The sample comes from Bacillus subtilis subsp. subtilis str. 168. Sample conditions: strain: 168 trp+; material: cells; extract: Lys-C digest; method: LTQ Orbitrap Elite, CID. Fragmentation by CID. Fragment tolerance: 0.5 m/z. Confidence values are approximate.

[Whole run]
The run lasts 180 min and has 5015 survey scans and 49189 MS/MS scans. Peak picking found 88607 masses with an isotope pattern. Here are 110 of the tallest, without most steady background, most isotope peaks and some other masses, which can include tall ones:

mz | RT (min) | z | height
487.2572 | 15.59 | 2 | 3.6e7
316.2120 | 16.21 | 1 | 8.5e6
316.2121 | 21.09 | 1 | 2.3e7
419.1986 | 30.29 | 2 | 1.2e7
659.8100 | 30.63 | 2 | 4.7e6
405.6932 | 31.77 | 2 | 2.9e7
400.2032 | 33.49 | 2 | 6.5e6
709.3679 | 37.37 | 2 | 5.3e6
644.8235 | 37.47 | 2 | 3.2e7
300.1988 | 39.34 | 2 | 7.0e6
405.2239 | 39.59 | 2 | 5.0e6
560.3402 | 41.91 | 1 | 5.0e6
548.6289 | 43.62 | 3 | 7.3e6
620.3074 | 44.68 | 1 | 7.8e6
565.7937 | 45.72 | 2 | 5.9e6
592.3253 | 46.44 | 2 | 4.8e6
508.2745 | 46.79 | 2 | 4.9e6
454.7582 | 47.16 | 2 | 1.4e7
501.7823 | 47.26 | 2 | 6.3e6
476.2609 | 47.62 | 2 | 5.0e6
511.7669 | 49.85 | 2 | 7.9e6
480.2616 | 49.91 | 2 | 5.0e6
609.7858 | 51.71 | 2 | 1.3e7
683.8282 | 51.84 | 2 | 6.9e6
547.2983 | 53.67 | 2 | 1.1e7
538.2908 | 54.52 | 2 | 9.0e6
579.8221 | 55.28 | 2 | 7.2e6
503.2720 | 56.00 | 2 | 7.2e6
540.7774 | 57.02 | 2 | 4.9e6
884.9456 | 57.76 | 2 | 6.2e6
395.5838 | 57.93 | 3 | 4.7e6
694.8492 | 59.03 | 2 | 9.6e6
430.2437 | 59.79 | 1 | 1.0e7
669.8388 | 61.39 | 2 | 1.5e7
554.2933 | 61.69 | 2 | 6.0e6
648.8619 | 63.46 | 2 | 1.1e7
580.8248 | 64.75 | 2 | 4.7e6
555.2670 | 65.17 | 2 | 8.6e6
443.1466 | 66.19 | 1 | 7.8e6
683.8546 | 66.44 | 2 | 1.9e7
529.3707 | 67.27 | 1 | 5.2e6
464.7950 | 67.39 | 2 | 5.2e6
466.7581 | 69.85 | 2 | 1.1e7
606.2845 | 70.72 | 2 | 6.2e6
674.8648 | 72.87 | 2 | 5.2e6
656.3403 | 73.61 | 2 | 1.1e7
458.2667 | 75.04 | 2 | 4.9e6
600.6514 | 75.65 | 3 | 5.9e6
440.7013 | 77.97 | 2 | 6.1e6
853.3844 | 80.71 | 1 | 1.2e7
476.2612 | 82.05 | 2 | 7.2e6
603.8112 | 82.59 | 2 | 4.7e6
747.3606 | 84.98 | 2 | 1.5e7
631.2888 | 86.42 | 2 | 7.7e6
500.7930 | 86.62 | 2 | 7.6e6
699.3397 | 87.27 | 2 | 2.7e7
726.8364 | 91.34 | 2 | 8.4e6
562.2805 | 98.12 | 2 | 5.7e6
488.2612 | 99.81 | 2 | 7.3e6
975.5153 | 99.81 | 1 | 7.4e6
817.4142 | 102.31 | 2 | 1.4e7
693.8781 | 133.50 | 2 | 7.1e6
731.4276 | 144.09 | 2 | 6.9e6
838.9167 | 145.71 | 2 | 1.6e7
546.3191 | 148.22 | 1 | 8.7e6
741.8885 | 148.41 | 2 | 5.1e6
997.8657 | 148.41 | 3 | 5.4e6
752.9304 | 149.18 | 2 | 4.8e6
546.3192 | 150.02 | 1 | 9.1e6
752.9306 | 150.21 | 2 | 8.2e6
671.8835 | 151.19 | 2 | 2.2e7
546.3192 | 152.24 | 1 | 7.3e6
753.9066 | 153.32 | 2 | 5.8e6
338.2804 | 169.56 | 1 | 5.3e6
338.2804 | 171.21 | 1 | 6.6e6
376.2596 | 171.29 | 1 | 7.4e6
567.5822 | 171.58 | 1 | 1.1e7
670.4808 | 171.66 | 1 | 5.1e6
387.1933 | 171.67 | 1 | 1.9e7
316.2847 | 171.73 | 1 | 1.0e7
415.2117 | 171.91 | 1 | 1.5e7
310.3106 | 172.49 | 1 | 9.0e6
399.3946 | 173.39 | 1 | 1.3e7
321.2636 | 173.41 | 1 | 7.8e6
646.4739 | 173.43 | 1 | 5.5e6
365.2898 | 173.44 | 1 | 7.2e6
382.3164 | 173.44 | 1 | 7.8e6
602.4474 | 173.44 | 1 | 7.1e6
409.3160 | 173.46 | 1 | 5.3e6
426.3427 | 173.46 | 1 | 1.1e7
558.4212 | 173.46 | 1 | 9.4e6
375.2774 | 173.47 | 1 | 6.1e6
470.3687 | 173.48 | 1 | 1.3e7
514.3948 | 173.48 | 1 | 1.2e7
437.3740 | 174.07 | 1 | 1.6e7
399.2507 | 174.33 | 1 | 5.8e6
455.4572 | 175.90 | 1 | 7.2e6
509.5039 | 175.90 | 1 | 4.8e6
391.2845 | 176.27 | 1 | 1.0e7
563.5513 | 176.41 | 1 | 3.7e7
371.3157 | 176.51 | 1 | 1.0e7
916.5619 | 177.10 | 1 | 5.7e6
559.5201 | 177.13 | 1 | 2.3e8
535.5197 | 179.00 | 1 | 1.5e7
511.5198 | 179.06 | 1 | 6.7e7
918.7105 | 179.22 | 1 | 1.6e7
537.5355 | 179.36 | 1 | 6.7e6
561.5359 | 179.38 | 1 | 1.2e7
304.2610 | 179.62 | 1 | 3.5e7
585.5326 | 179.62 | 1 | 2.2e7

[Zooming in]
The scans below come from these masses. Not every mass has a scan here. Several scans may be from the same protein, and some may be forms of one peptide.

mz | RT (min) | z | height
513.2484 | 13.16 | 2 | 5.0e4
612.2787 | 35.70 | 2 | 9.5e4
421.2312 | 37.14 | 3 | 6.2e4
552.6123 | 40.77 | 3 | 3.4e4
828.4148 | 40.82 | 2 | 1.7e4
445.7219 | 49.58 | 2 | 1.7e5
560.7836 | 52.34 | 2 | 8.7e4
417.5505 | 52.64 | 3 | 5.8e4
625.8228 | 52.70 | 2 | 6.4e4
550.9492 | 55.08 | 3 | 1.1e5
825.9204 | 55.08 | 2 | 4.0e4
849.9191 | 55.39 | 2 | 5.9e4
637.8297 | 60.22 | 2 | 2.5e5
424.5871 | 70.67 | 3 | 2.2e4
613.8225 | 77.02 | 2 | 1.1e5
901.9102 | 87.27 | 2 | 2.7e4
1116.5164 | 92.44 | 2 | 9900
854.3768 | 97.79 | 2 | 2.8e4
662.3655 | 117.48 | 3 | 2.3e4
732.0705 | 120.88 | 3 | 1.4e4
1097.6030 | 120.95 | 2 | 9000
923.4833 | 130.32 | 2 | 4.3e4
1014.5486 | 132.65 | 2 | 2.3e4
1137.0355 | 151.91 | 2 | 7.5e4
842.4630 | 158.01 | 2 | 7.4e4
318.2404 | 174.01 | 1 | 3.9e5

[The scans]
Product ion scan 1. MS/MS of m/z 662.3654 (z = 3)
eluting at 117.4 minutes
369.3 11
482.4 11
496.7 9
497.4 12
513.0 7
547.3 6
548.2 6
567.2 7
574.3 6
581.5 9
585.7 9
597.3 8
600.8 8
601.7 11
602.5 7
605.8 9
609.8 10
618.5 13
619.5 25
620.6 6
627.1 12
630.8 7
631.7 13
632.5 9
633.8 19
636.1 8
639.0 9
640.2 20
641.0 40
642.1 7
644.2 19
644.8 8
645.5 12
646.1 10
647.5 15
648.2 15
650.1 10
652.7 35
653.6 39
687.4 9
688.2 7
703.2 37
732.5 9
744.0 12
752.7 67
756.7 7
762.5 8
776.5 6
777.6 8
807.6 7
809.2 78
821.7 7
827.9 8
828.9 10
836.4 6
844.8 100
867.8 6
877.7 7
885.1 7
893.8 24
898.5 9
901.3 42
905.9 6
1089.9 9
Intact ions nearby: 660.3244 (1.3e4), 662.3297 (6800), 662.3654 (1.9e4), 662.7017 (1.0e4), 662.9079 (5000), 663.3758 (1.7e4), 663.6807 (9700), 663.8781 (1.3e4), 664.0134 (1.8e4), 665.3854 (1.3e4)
ID: SPIALVNSVNPYRIEGQK
Chance of being right: 0.99
From: Threonine synthase (thrC, P04990)
Peak identities:
574.3 y5
893.8 y7
646.1 y11++
703.2 y12++
752.7 y13++
809.2 y14++
844.8 y15++
901.3 y16++
369.3 b4
482.4 b5
581.5 b6
619.5 b12-H2O++

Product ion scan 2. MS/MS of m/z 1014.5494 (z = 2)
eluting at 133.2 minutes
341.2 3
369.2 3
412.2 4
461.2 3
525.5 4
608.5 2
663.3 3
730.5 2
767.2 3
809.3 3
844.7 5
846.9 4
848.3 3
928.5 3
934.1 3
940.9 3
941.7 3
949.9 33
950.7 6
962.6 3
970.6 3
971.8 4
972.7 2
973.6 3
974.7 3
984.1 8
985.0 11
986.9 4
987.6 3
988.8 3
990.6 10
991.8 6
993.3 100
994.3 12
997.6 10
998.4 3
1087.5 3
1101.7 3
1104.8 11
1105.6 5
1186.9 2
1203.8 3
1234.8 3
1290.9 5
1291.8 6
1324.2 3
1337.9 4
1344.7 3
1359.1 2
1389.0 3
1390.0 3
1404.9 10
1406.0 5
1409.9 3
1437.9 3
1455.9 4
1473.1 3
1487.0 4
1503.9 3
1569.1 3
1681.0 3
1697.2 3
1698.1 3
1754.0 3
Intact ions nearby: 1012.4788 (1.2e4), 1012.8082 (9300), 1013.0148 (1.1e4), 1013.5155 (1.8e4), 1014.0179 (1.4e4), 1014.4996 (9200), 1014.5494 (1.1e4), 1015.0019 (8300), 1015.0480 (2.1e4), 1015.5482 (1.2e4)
Against scan 1, the neutral mass is about 43.01 Da heavier. Recurring here: scan 1's y14++ and y15++. Shifted by that mass: that scan's b4 to 412.2, b5 to 525.5.
ID: (carb)-SPIALVNSVNPYRIEGQK
Chance of being right: 0.90
From: Threonine synthase (thrC, P04990)
Peak identities:
730.5 y6
990.6 y8
1104.8 y9
1203.8 y10
1290.9 y11
1404.9 y12
1503.9 y13
809.3 y14++
844.7 y15++
949.9 y17++
341.2 b3
412.2 b4
525.5 b5
1754.0 b16
973.6 y8-NH3
1487.0 y13-NH3
1437.9 b13-NH3
1105.6 y9 isotope
1406.0 y12 isotope

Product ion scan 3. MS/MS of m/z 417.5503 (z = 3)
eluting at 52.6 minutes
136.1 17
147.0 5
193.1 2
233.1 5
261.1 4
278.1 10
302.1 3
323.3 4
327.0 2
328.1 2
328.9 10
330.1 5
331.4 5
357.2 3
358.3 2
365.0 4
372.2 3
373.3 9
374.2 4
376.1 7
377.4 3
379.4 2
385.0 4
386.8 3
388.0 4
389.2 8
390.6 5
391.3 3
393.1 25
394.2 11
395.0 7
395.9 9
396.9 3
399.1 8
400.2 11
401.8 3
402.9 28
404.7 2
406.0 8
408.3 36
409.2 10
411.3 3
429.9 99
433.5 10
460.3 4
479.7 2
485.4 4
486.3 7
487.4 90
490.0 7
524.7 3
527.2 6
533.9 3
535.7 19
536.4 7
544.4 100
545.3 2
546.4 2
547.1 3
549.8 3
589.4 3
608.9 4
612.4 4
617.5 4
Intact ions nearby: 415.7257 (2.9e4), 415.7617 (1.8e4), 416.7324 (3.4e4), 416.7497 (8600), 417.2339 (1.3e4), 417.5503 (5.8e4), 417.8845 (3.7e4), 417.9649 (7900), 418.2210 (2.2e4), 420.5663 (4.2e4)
ID: YNDLREALEK
Chance of being right: 0.99
From: Elongation factor 4 (lepA, P37949)
Peak identities:
147.0 y1
389.2 y3
460.3 y4
589.4 y5
373.3 y6++
429.9 y7++
487.4 y8++
544.4 y9++
278.1 b2
393.1 b3
136.1 imm. Y

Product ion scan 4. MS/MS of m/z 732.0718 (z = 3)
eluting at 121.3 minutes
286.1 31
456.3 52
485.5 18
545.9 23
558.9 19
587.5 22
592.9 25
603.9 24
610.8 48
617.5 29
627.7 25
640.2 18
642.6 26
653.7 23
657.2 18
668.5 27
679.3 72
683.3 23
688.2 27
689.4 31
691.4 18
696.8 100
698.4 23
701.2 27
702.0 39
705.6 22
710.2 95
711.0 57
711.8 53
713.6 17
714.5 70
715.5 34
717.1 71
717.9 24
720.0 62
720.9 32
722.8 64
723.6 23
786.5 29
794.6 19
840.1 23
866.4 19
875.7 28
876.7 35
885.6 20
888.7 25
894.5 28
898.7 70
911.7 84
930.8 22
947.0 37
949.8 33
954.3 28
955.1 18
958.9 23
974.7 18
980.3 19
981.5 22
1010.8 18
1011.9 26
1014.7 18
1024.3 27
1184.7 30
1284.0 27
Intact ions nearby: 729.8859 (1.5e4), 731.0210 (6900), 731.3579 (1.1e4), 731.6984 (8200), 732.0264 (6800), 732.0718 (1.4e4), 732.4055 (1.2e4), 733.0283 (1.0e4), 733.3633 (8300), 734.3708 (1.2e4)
ID: (carb)-ELIPRQQFEVPVQAAIGQK
Chance of being right: 0.85
From: Elongation factor 4 (lepA, P37949)
Peak identities:
587.5 y6
911.7 y9
456.3 y9++
1010.8 y10
898.7 y16++
1011.9 y18++
286.1 b2
1184.7 b9
592.9 b9++
642.6 b10++
840.1 b14++
875.7 b15++
698.4 y7-NH3

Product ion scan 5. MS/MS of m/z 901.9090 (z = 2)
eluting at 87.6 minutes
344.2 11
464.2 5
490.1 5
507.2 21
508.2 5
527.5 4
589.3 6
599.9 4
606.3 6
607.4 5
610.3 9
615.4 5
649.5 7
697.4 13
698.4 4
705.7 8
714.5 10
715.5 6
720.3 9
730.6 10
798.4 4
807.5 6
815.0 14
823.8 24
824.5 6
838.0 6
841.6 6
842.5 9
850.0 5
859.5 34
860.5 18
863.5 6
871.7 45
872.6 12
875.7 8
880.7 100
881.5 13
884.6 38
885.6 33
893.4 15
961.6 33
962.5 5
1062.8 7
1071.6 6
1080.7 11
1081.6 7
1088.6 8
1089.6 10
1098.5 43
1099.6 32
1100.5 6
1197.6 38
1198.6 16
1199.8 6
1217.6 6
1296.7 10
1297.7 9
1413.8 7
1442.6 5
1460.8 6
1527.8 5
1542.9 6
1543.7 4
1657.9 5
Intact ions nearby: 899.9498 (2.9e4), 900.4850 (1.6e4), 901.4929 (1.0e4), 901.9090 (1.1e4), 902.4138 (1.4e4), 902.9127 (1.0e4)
ID: (carb)-NWYVVHTYSGYENK
Chance of being right: 0.65
From: Transcription termination/antitermination protein NusG (nusG, Q06795), if the peptide is right
Peak identities:
610.3 y5
697.4 y6
860.5 y7
961.6 y8
1098.5 y9
1197.6 y10
1296.7 y11
730.6 y12++
823.8 y13++
344.2 b2
507.2 b3
606.3 b4
842.5 b6
1413.8 b11
1442.6 y12-NH3
490.1 b3-NH3
589.3 b4-NH3
824.5 b6-H2O
1088.6 b8-H2O
1089.6 b8-NH3
508.2 b3 isotope
698.4 y6 isotope
962.5 y8 isotope
1099.6 y9 isotope
1198.6 y10 isotope
1297.7 y11 isotope

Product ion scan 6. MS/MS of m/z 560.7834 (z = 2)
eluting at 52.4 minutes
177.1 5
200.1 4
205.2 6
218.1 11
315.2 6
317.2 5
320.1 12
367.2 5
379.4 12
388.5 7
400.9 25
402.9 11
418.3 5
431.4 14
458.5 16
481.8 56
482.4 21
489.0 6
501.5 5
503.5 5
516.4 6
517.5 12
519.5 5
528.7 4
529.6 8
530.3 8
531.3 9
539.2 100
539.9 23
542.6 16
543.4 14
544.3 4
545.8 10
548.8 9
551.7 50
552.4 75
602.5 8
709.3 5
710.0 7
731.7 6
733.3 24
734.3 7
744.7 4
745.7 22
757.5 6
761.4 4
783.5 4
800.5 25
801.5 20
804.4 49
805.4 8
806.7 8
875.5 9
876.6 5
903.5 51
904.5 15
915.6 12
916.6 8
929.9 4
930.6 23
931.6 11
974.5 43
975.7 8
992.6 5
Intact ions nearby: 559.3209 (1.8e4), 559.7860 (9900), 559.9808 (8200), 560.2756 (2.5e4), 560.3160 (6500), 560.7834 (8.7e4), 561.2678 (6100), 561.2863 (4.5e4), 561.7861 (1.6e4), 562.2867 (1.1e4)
ID: (carb)-DRGMVMAVAK
Chance of being right: 0.40
From: Threonine synthase (thrC, P04990), if the peptide is right
Peak identities:
218.1 y2
317.2 y3
519.5 y5
806.7 y8
481.8 y9++
315.2 b2
602.5 b5
733.3 b6
804.4 b7
402.9 b7++
903.5 b8
974.5 b9
200.1 y2-H2O
875.5 a8
551.7 prec-H2O++
734.3 b6 isotope
805.4 b7 isotope
904.5 b8 isotope
975.7 b9 isotope

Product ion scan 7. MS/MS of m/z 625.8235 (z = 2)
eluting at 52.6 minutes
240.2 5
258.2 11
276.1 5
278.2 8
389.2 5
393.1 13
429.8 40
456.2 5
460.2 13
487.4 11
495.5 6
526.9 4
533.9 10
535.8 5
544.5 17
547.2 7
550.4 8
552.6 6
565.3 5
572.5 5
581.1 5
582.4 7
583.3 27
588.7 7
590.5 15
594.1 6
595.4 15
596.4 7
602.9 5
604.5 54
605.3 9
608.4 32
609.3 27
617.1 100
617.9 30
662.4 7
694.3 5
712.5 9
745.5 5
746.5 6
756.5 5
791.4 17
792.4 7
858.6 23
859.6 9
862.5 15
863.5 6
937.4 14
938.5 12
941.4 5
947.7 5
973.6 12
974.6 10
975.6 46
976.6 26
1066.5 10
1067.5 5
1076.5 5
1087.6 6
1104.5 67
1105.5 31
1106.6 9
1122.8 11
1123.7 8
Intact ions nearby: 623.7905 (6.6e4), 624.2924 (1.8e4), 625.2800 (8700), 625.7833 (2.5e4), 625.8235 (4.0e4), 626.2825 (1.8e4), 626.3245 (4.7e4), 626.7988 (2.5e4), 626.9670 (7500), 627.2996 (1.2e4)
Same neutral mass as scan 3, at another charge and at about the same time. Recurring here: scan 3's b2, b3, y3, y4, y7++, y8++ and y9++.
ID: YNDLREALEK
Chance of being right: 0.99
From: Elongation factor 4 (lepA, P37949)
Peak identities:
276.1 y2
389.2 y3
460.2 y4
745.5 y6
858.6 y7
429.8 y7++
973.6 y8
487.4 y8++
544.5 y9++
278.2 b2
393.1 b3
662.4 b5
791.4 b6
862.5 b7
975.6 b8
1104.5 b9
258.2 y2-H2O
1076.5 a9
617.1 prec-H2O++
792.4 b6 isotope
859.6 y7 isotope
863.5 b7 isotope
974.6 y8 isotope
976.6 b8 isotope
1105.5 b9 isotope

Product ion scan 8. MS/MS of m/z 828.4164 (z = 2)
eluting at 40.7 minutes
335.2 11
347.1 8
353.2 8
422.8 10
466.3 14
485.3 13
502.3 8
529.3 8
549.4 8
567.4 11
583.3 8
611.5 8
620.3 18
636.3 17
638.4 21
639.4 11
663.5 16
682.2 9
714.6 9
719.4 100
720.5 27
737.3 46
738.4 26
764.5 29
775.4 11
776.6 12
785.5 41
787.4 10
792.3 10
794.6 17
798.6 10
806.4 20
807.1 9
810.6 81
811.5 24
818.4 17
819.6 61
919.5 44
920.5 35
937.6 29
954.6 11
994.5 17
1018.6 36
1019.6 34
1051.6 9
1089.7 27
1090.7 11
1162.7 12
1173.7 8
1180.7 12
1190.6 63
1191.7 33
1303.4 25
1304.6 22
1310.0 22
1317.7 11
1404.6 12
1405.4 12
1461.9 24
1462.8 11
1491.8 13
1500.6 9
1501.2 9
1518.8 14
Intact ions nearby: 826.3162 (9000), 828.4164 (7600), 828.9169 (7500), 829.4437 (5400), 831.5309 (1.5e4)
ID: HGGTITAVTVGGEEAEK
Chance of being right: 0.99
From: Electron transfer flavoprotein subunit beta (etfB, P94550)
Peak identities:
347.1 y3
719.4 y7
818.4 y8
919.5 y9
1018.6 y10
1089.7 y11
1190.6 y12
1461.9 y15
1518.8 y16
353.2 b4
466.3 b5
567.4 b6
638.4 b7
737.3 b8
937.6 b10
994.5 b11
1051.6 b12
1180.7 b13
1173.7 y12-NH3
335.2 b4-H2O
549.4 b6-H2O
1162.7 b13-H2O
1491.8 b16-H2O
819.6 prec-H2O++
639.4 b7 isotope
720.5 y7 isotope
738.4 b8 isotope
1090.7 y11 isotope
1191.7 y12 isotope
1462.8 y15 isotope

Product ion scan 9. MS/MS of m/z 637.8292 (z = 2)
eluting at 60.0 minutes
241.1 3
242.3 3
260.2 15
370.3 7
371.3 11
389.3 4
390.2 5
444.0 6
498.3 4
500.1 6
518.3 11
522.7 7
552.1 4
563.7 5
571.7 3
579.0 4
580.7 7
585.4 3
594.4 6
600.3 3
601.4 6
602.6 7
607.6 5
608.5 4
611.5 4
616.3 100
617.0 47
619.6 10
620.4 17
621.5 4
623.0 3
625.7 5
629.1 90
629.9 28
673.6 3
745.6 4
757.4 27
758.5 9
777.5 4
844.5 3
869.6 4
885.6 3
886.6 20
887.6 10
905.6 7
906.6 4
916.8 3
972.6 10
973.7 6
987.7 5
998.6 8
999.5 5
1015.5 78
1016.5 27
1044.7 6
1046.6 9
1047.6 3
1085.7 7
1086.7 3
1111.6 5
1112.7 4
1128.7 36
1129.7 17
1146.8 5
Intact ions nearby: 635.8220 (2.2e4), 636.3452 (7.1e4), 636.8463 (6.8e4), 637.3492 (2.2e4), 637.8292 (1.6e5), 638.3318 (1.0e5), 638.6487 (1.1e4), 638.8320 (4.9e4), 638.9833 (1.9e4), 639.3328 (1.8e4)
ID: (carb)-AVRQMQEELK
Chance of being right: 0.90
From: Sec translocon accessory complex subunit YrbF (yrbF, O32052)
Peak identities:
260.2 y2
389.3 y3
518.3 y4
777.5 y6
905.6 y7
370.3 b3
498.3 b4
757.4 b6
886.6 b7
1015.5 b8
1128.7 b9
371.3 y3-H2O
1044.7 y8-NH3
998.6 b8-NH3
1111.6 b9-NH3
629.1 prec-H2O++
758.5 b6 isotope
887.6 b7 isotope
906.6 y7 isotope
999.5 b8-NH3 isotope
1016.5 b8 isotope
1129.7 b9 isotope

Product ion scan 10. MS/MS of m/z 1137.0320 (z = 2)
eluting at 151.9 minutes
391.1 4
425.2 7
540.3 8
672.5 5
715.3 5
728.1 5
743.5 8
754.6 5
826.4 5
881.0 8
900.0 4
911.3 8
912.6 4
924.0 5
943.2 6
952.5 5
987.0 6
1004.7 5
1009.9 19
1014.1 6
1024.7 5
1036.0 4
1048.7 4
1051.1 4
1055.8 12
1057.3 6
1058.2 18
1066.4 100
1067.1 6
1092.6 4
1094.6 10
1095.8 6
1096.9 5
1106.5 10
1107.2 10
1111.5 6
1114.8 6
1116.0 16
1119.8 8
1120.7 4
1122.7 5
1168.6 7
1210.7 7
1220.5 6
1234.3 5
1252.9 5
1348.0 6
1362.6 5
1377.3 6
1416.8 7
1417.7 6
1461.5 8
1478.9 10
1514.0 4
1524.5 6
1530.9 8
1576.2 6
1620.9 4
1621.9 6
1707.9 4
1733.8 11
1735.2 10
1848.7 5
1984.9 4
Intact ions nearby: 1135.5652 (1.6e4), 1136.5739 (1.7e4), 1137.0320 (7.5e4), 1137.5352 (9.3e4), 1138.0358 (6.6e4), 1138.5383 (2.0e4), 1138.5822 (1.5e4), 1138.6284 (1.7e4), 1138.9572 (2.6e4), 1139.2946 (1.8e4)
ID: (carb)-VIDGPFANFTGSIEEIDYDK
Chance of being right: 0.85
From: Transcription termination/antitermination protein NusG (nusG, Q06795)
Peak identities:
425.2 y3
540.3 y4
911.3 y7
1024.7 y8
1111.5 y9
1168.6 y10
1416.8 y12
1530.9 y13
1009.9 y18++
1066.4 y19++
672.5 b6
743.5 b7
1004.7 b9
1362.6 b13
1620.9 b15
1733.8 b16
1094.6 y9-NH3
1095.8 y9-NH3 isotope
1417.7 y12 isotope

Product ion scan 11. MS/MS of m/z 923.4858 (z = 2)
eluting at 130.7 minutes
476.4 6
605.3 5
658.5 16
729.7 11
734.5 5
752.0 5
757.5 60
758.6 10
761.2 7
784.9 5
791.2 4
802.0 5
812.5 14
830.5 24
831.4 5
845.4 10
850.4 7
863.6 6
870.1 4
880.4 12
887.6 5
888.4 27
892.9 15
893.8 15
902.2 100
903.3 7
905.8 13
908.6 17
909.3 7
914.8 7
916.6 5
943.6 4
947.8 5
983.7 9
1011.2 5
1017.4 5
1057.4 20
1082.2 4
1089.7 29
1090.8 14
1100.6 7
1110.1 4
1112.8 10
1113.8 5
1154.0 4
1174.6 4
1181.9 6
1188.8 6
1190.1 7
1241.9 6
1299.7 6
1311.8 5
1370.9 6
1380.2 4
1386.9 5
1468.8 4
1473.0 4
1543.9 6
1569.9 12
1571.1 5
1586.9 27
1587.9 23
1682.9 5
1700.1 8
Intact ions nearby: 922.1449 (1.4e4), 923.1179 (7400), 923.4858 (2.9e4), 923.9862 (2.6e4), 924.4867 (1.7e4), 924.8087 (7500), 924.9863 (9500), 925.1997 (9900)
ID: (carb)-IFRVVVPEEEETDIK
Chance of being right: 0.80
From: Transcription termination/antitermination protein NusG (nusG, Q06795), if the peptide is right
Peak identities:
476.4 y4
605.3 y5
734.5 y6
863.6 y7
1089.7 y9
1188.8 y10
1386.9 y12
658.5 b5
757.5 b6
983.7 b8
1112.8 b9
1241.9 b10
1370.9 b11
1586.9 b13
1700.1 b14
1569.9 b13-NH3
1682.9 b14-NH3
729.7 a6
845.4 y7-H2O or y14++
914.8 prec-H2O++
758.6 b6 isotope
1090.8 y9 isotope
1113.8 b9 isotope
1571.1 b13-NH3 isotope
1587.9 b13 isotope

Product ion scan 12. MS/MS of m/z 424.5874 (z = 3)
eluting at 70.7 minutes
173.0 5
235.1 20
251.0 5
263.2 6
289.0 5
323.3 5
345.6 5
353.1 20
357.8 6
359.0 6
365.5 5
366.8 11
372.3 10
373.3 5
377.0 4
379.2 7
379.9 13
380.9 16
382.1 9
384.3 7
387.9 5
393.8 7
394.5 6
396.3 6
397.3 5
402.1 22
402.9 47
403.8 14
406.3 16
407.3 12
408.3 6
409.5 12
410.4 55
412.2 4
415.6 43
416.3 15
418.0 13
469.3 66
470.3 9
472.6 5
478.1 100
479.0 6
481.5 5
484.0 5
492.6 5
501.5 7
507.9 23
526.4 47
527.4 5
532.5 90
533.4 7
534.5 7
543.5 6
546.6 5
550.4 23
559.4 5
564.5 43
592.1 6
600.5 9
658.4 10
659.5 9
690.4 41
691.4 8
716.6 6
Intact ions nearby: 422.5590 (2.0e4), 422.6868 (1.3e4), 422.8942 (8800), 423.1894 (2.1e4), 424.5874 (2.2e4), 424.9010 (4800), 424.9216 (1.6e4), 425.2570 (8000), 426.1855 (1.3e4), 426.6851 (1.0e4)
ID: (carb)-TIERFLPPKK
Chance of being right: 0.85
From: Electron transfer flavoprotein subunit beta (etfB, P94550)
Peak identities:
372.3 y3
469.3 y4
235.1 y4++
365.5 y6++
507.9 y8++
564.5 y9++
690.4 b5
402.1 b6++
470.3 y4 isotope
691.4 b5 isotope

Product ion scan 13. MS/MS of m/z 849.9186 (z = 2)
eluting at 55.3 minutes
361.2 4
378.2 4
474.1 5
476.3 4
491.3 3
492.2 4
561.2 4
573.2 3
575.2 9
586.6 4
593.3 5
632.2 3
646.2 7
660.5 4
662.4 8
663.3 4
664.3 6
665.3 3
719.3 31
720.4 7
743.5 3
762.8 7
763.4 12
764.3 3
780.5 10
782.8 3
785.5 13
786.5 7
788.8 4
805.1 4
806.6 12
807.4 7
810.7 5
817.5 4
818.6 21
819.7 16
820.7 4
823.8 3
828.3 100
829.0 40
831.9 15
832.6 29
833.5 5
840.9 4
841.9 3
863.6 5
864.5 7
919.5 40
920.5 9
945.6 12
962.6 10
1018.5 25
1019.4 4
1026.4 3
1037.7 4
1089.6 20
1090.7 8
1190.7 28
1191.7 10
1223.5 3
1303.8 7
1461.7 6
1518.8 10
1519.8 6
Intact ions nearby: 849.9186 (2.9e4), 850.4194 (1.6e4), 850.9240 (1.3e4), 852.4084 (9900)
Against scan 8, the neutral mass is about 43.00 Da heavier. The peaks in common include scan 8's y7, y8, y9, y10, y11, y12 and y16. Shifted by that mass: scan 8's b8 to 780.5, b11 to 1037.7.
ID: (carb)-HGGTITAVTVGGEEAEK
Chance of being right: 0.85
From: Electron transfer flavoprotein subunit beta (etfB, P94550)
Peak identities:
476.3 y4
662.4 y6
719.3 y7
818.6 y8
919.5 y9
1018.5 y10
1089.6 y11
1190.7 y12
1303.8 y13
1518.8 y16
780.5 b8
1037.7 b11
378.2 b4-H2O
491.3 b5-H2O
593.3 b6-NH3
763.4 b8-NH3
863.6 b9-H2O
962.6 b10-H2O
663.3 y6 isotope
720.4 y7 isotope
764.3 b8-NH3 isotope
920.5 y9 isotope
1019.4 y10 isotope
1090.7 y11 isotope
1191.7 y12 isotope
1519.8 y16 isotope

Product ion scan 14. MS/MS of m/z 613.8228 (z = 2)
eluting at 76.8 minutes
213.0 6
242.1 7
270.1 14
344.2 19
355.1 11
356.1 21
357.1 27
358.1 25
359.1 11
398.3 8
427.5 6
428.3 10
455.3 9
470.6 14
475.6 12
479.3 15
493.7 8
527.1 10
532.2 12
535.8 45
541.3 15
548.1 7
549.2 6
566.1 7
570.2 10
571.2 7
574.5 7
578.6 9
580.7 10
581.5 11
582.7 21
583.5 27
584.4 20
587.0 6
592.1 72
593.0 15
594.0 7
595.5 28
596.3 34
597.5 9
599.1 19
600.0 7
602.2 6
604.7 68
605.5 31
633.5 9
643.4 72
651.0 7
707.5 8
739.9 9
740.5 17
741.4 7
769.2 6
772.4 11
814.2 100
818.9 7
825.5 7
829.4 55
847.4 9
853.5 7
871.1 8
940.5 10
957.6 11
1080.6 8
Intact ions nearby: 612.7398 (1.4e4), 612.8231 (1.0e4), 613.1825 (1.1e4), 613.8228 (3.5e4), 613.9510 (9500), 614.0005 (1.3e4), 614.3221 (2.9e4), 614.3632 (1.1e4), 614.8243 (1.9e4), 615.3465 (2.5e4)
ID: (carb)-LLQGEPAEQAK
Chance of being right: 0.85
From: Electron transfer flavoprotein subunit beta (etfB, P94550)
Peak identities:
643.4 y6
772.4 y7
829.4 y8
957.6 y9
479.3 y9++
535.8 y10++
398.3 b3
455.3 b4
1080.6 b10
940.5 y9-NH3
242.1 a2
427.5 a4
853.5 a8
604.7 prec-H2O++

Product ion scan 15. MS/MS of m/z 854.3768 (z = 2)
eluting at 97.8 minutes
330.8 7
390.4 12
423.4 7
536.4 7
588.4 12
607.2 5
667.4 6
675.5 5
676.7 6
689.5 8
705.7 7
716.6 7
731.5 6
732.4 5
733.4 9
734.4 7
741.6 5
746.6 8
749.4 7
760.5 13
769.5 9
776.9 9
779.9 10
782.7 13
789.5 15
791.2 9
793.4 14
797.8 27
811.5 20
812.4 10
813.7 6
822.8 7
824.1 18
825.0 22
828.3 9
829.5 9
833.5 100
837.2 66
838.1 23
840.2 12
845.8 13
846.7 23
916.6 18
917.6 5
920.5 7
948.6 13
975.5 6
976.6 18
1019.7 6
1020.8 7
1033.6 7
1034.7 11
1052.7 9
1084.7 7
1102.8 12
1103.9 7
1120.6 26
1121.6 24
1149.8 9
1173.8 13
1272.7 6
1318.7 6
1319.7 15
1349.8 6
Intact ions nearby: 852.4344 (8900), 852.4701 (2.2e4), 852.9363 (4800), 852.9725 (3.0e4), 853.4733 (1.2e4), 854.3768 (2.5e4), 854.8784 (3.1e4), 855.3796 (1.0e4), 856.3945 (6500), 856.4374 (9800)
ID: (carb)-AGSTDISNWDDINEK
Chance of being right: 0.35
From: Uncharacterized lipoprotein YerH (yerH, O34629), if the peptide is right
Peak identities:
390.4 y3
733.4 y6
1033.6 y8
1120.6 y9
797.8 y14++
588.4 b6
675.5 b7
789.5 b8
975.5 b9
1318.7 b12
845.8 prec-H2O++

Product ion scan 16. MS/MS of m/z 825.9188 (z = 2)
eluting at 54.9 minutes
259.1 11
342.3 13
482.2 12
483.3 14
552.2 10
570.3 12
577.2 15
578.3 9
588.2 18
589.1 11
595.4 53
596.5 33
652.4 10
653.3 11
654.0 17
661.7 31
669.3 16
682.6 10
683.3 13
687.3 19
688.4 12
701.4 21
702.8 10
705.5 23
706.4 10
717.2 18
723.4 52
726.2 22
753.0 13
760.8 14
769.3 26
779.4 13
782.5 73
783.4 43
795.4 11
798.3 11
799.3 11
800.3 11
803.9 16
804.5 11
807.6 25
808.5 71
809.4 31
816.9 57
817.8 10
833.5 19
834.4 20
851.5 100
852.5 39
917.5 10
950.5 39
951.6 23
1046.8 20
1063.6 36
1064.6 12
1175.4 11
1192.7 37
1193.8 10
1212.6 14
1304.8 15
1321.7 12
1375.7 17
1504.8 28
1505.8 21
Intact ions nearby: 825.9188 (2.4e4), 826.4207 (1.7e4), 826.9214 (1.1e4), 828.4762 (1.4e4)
ID: LSEEELVQQRYEK
Chance of being right: 0.99
From: Acetyl-coenzyme A carboxylase carboxyl transferase subunit alpha (accA, O34847)
Peak identities:
595.4 y4
723.4 y5
851.5 y6
950.5 y7
1063.6 y8
1192.7 y9
1321.7 y10
661.7 y10++
769.3 y12++
701.4 b6
800.3 b7
1212.6 b10
1375.7 b11
1504.8 b12
753.0 b12++
259.1 y2-NH3
705.5 y5-H2O
833.5 y6-H2O
570.3 b5-H2O
683.3 b6-H2O
782.5 b7-H2O
816.9 prec-H2O++
706.4 y5-H2O isotope
783.4 b7-H2O isotope
852.5 y6 isotope
951.6 y7 isotope
1064.6 y8 isotope
1193.8 y9 isotope
1505.8 b12 isotope

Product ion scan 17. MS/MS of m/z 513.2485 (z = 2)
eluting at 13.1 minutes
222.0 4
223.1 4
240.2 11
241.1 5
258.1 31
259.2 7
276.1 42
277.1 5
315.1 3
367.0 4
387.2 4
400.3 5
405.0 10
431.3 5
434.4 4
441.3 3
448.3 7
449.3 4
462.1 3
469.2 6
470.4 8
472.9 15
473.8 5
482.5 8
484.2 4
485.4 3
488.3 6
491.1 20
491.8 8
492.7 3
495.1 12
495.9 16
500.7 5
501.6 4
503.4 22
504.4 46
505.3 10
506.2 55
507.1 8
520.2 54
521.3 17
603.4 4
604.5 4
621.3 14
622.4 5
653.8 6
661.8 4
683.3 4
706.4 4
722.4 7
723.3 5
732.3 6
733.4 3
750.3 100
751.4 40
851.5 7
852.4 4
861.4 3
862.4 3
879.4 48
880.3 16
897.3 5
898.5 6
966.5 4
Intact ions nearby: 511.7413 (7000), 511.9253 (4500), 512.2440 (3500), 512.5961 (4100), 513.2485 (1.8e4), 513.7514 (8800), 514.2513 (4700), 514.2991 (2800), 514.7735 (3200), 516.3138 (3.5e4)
ID: RTFDTEEK
Chance of being right: 0.99
From: Electron transfer flavoprotein subunit beta (etfB, P94550)
Peak identities:
276.1 y2
506.2 y4
258.1 b2
520.2 b4
750.3 b6
879.4 b7
240.2 b2-H2O
732.3 b6-H2O
861.4 b7-H2O
862.4 b7-NH3
405.0 y3 or b3
621.3 b5 or y5
504.4 prec-H2O++
507.1 y4 isotope
521.3 b4 isotope
751.4 b6 isotope
880.3 b7 isotope

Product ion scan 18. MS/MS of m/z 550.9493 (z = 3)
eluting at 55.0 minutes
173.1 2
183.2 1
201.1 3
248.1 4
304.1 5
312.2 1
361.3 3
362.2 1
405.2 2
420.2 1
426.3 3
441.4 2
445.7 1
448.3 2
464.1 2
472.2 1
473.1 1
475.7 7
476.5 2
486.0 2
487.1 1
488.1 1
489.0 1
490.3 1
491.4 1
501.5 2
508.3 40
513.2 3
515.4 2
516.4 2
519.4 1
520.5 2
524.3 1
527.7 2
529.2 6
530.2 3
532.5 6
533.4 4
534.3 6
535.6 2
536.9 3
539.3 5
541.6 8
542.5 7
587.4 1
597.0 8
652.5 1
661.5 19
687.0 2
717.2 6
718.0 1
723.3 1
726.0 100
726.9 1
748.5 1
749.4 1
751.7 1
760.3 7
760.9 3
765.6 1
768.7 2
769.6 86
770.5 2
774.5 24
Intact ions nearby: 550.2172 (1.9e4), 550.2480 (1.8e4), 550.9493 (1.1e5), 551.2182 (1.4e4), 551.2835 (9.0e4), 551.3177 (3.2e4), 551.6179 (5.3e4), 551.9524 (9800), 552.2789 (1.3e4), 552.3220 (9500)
ID: LSEEELVQQRYEK
Chance of being right: 0.99
From: Acetyl-coenzyme A carboxylase carboxyl transferase subunit alpha (accA, O34847)
Peak identities:
426.3 y6++
475.7 y7++
532.5 y8++
597.0 y9++
661.5 y10++
726.0 y11++
769.6 y12++
201.1 b2

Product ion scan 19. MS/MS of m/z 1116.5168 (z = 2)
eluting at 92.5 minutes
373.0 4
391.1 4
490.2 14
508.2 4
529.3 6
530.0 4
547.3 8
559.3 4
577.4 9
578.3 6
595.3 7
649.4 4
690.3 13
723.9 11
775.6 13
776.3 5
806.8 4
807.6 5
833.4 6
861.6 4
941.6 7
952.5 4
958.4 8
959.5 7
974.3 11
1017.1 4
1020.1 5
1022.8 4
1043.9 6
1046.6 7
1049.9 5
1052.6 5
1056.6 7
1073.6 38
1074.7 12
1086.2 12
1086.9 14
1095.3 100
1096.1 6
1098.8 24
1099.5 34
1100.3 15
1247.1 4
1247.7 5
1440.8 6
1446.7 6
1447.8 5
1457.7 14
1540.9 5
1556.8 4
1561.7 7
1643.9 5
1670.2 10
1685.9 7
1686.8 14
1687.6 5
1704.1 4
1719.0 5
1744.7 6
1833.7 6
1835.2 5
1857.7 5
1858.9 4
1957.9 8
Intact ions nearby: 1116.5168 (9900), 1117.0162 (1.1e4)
ID: (carb)-LEINGTDAEAERDVEGDVEK
Chance of being right: 0.85
From: Electron transfer flavoprotein subunit beta (etfB, P94550)
Peak identities:
490.2 y4
547.3 y5
775.6 y7
1046.6 y9
1446.7 y13
723.9 y13++
1561.7 y14
974.3 y18++
1457.7 b13
1556.8 b14
1685.9 b15
529.3 y5-H2O
958.4 a9
1447.8 y13 isotope

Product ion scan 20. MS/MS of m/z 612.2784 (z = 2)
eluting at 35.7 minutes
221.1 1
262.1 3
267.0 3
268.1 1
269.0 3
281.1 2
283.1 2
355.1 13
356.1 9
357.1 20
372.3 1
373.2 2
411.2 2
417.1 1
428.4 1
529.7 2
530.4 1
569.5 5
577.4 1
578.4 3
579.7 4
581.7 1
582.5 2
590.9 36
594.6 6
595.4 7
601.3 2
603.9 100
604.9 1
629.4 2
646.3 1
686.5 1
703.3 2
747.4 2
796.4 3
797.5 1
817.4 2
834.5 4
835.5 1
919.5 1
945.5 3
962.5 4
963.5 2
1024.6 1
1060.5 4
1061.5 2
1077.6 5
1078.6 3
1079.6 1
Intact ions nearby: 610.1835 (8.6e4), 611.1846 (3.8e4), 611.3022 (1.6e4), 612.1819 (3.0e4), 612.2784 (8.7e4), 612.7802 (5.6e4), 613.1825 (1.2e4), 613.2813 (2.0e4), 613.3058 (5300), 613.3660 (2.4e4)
ID: (carb)-RVESMGMQDK
Chance of being right: 0.85
From: Transcription termination/antitermination protein NusG (nusG, Q06795)
Peak identities:
262.1 y2
578.4 y5
355.1 y6++
796.4 y7
703.3 b6
834.5 b7
962.5 b8
1077.6 b9
373.2 y3-NH3
411.2 b3-NH3
817.4 b7-NH3
945.5 b8-NH3
1060.5 b9-NH3
797.5 y7 isotope
835.5 b7 isotope
963.5 b8 isotope
1061.5 b9-NH3 isotope
1078.6 b9 isotope

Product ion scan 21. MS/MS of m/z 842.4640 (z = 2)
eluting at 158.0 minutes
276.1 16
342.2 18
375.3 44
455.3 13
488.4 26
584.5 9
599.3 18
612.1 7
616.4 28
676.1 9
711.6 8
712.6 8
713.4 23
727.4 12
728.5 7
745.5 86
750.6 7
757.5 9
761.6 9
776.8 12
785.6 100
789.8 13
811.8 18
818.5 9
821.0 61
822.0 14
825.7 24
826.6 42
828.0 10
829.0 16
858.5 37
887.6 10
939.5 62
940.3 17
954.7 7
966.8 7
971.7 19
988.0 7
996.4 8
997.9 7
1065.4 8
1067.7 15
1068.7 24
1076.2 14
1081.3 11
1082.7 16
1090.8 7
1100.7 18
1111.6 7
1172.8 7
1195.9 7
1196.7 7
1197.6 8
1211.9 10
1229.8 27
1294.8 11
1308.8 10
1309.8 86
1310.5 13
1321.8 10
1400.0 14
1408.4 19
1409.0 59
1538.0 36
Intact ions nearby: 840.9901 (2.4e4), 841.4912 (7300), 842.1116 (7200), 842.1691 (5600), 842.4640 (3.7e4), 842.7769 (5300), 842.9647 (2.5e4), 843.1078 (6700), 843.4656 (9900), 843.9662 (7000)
ID: (carb)-AGIGIEEILEQIVEK
Chance of being right: 0.90
From: Elongation factor 4 (lepA, P37949)
Peak identities:
375.3 y3
488.4 y4
616.4 y5
745.5 y6
858.5 y7
971.7 y8
1100.7 y9
1229.8 y10
1400.0 y12
785.6 y14++
342.2 b4
455.3 b5
584.5 b6
713.4 b7
826.6 b8
939.5 b9
1068.7 b10
1196.7 b11
1309.8 b12
1409.0 b13
1538.0 b14
599.3 y5-NH3
727.4 y6-H2O
954.7 y8-NH3
1082.7 y9-H2O
940.3 b9 isotope

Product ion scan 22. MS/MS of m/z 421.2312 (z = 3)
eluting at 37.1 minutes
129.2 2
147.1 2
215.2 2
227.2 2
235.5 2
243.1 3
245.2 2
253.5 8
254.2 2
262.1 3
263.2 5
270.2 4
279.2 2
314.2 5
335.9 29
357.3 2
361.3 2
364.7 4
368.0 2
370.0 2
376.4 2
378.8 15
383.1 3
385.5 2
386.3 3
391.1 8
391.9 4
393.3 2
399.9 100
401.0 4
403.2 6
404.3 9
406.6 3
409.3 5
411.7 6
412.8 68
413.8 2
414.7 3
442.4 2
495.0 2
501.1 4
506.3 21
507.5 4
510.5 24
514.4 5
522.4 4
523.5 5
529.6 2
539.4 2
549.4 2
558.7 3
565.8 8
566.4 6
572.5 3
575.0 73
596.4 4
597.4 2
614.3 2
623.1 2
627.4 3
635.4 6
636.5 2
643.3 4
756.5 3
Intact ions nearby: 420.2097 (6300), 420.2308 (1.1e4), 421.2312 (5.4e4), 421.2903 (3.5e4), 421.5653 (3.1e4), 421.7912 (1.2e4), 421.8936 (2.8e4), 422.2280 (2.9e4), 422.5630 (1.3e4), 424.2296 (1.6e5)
ID: IERVEEPYVK
Chance of being right: 0.99
From: Elongation factor 4 (lepA, P37949)
Peak identities:
147.1 y1
409.3 y3
506.3 y4
253.5 y4++
635.4 y5
510.5 y8++
575.0 y9++
243.1 b2
627.4 b5
314.2 b5++
756.5 b6
378.8 b6++
391.1 y3-H2O
215.2 a2
507.5 y4 isotope
636.5 y5 isotope

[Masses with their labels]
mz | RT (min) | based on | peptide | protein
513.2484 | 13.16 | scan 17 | RTFDTEEK | etfB
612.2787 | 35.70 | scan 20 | (carb)-RVESMGMQDK | nusG
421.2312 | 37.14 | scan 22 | IERVEEPYVK | lepA
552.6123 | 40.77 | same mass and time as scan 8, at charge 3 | HGGTITAVTVGGEEAEK | etfB
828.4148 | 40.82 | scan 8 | HGGTITAVTVGGEEAEK | etfB
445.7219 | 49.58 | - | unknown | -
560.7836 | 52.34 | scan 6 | (carb)-DRGMVMAVAK (only a guess) | thrC, if the peptide is right
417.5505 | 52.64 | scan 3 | YNDLREALEK | lepA
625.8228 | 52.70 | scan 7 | YNDLREALEK | lepA
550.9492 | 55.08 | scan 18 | LSEEELVQQRYEK | accA
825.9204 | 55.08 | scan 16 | LSEEELVQQRYEK | accA
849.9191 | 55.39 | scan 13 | (carb)-HGGTITAVTVGGEEAEK | etfB
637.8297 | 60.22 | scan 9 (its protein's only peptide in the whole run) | (carb)-AVRQMQEELK | yrbF (rests on one peptide)
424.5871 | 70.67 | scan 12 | (carb)-TIERFLPPKK | etfB
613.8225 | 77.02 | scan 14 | (carb)-LLQGEPAEQAK | etfB
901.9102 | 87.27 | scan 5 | (carb)-NWYVVHTYSGYENK (uncertain) | nusG, if the peptide is right
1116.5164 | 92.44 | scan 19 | (carb)-LEINGTDAEAERDVEGDVEK | etfB
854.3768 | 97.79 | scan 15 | (carb)-AGSTDISNWDDINEK (only a guess) | yerH, if the peptide is right
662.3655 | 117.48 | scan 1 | SPIALVNSVNPYRIEGQK | thrC
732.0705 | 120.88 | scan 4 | (carb)-ELIPRQQFEVPVQAAIGQK | lepA
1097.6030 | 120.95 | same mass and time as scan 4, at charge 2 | (carb)-ELIPRQQFEVPVQAAIGQK | lepA
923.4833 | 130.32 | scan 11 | (carb)-IFRVVVPEEEETDIK (uncertain) | nusG, if the peptide is right
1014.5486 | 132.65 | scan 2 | (carb)-SPIALVNSVNPYRIEGQK | thrC
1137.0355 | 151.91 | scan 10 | (carb)-VIDGPFANFTGSIEEIDYDK | nusG
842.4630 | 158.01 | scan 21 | (carb)-AGIGIEEILEQIVEK | lepA
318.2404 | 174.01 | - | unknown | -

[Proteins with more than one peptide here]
- Scans 3, 4, 7, 21 and 22: 4 peptides of Elongation factor 4 (lepA, P37949). These scans cover residues 175-189, 317-326, 406-415 and 528-546 of its 612 residues.
- Scans 8, 12, 13, 14, 17 and 19: 5 peptides of Electron transfer flavoprotein subunit beta (etfB, P94550). These scans cover residues 9-16, 51-67, 146-165, 220-229 and 234-244 of its 257 residues.
- Scans 10 and 20: 2 peptides of Transcription termination/antitermination protein NusG (nusG, Q06795). These scans cover residues 25-34 and 132-151 of its 177 residues. Scans 5 and 11 may belong here too.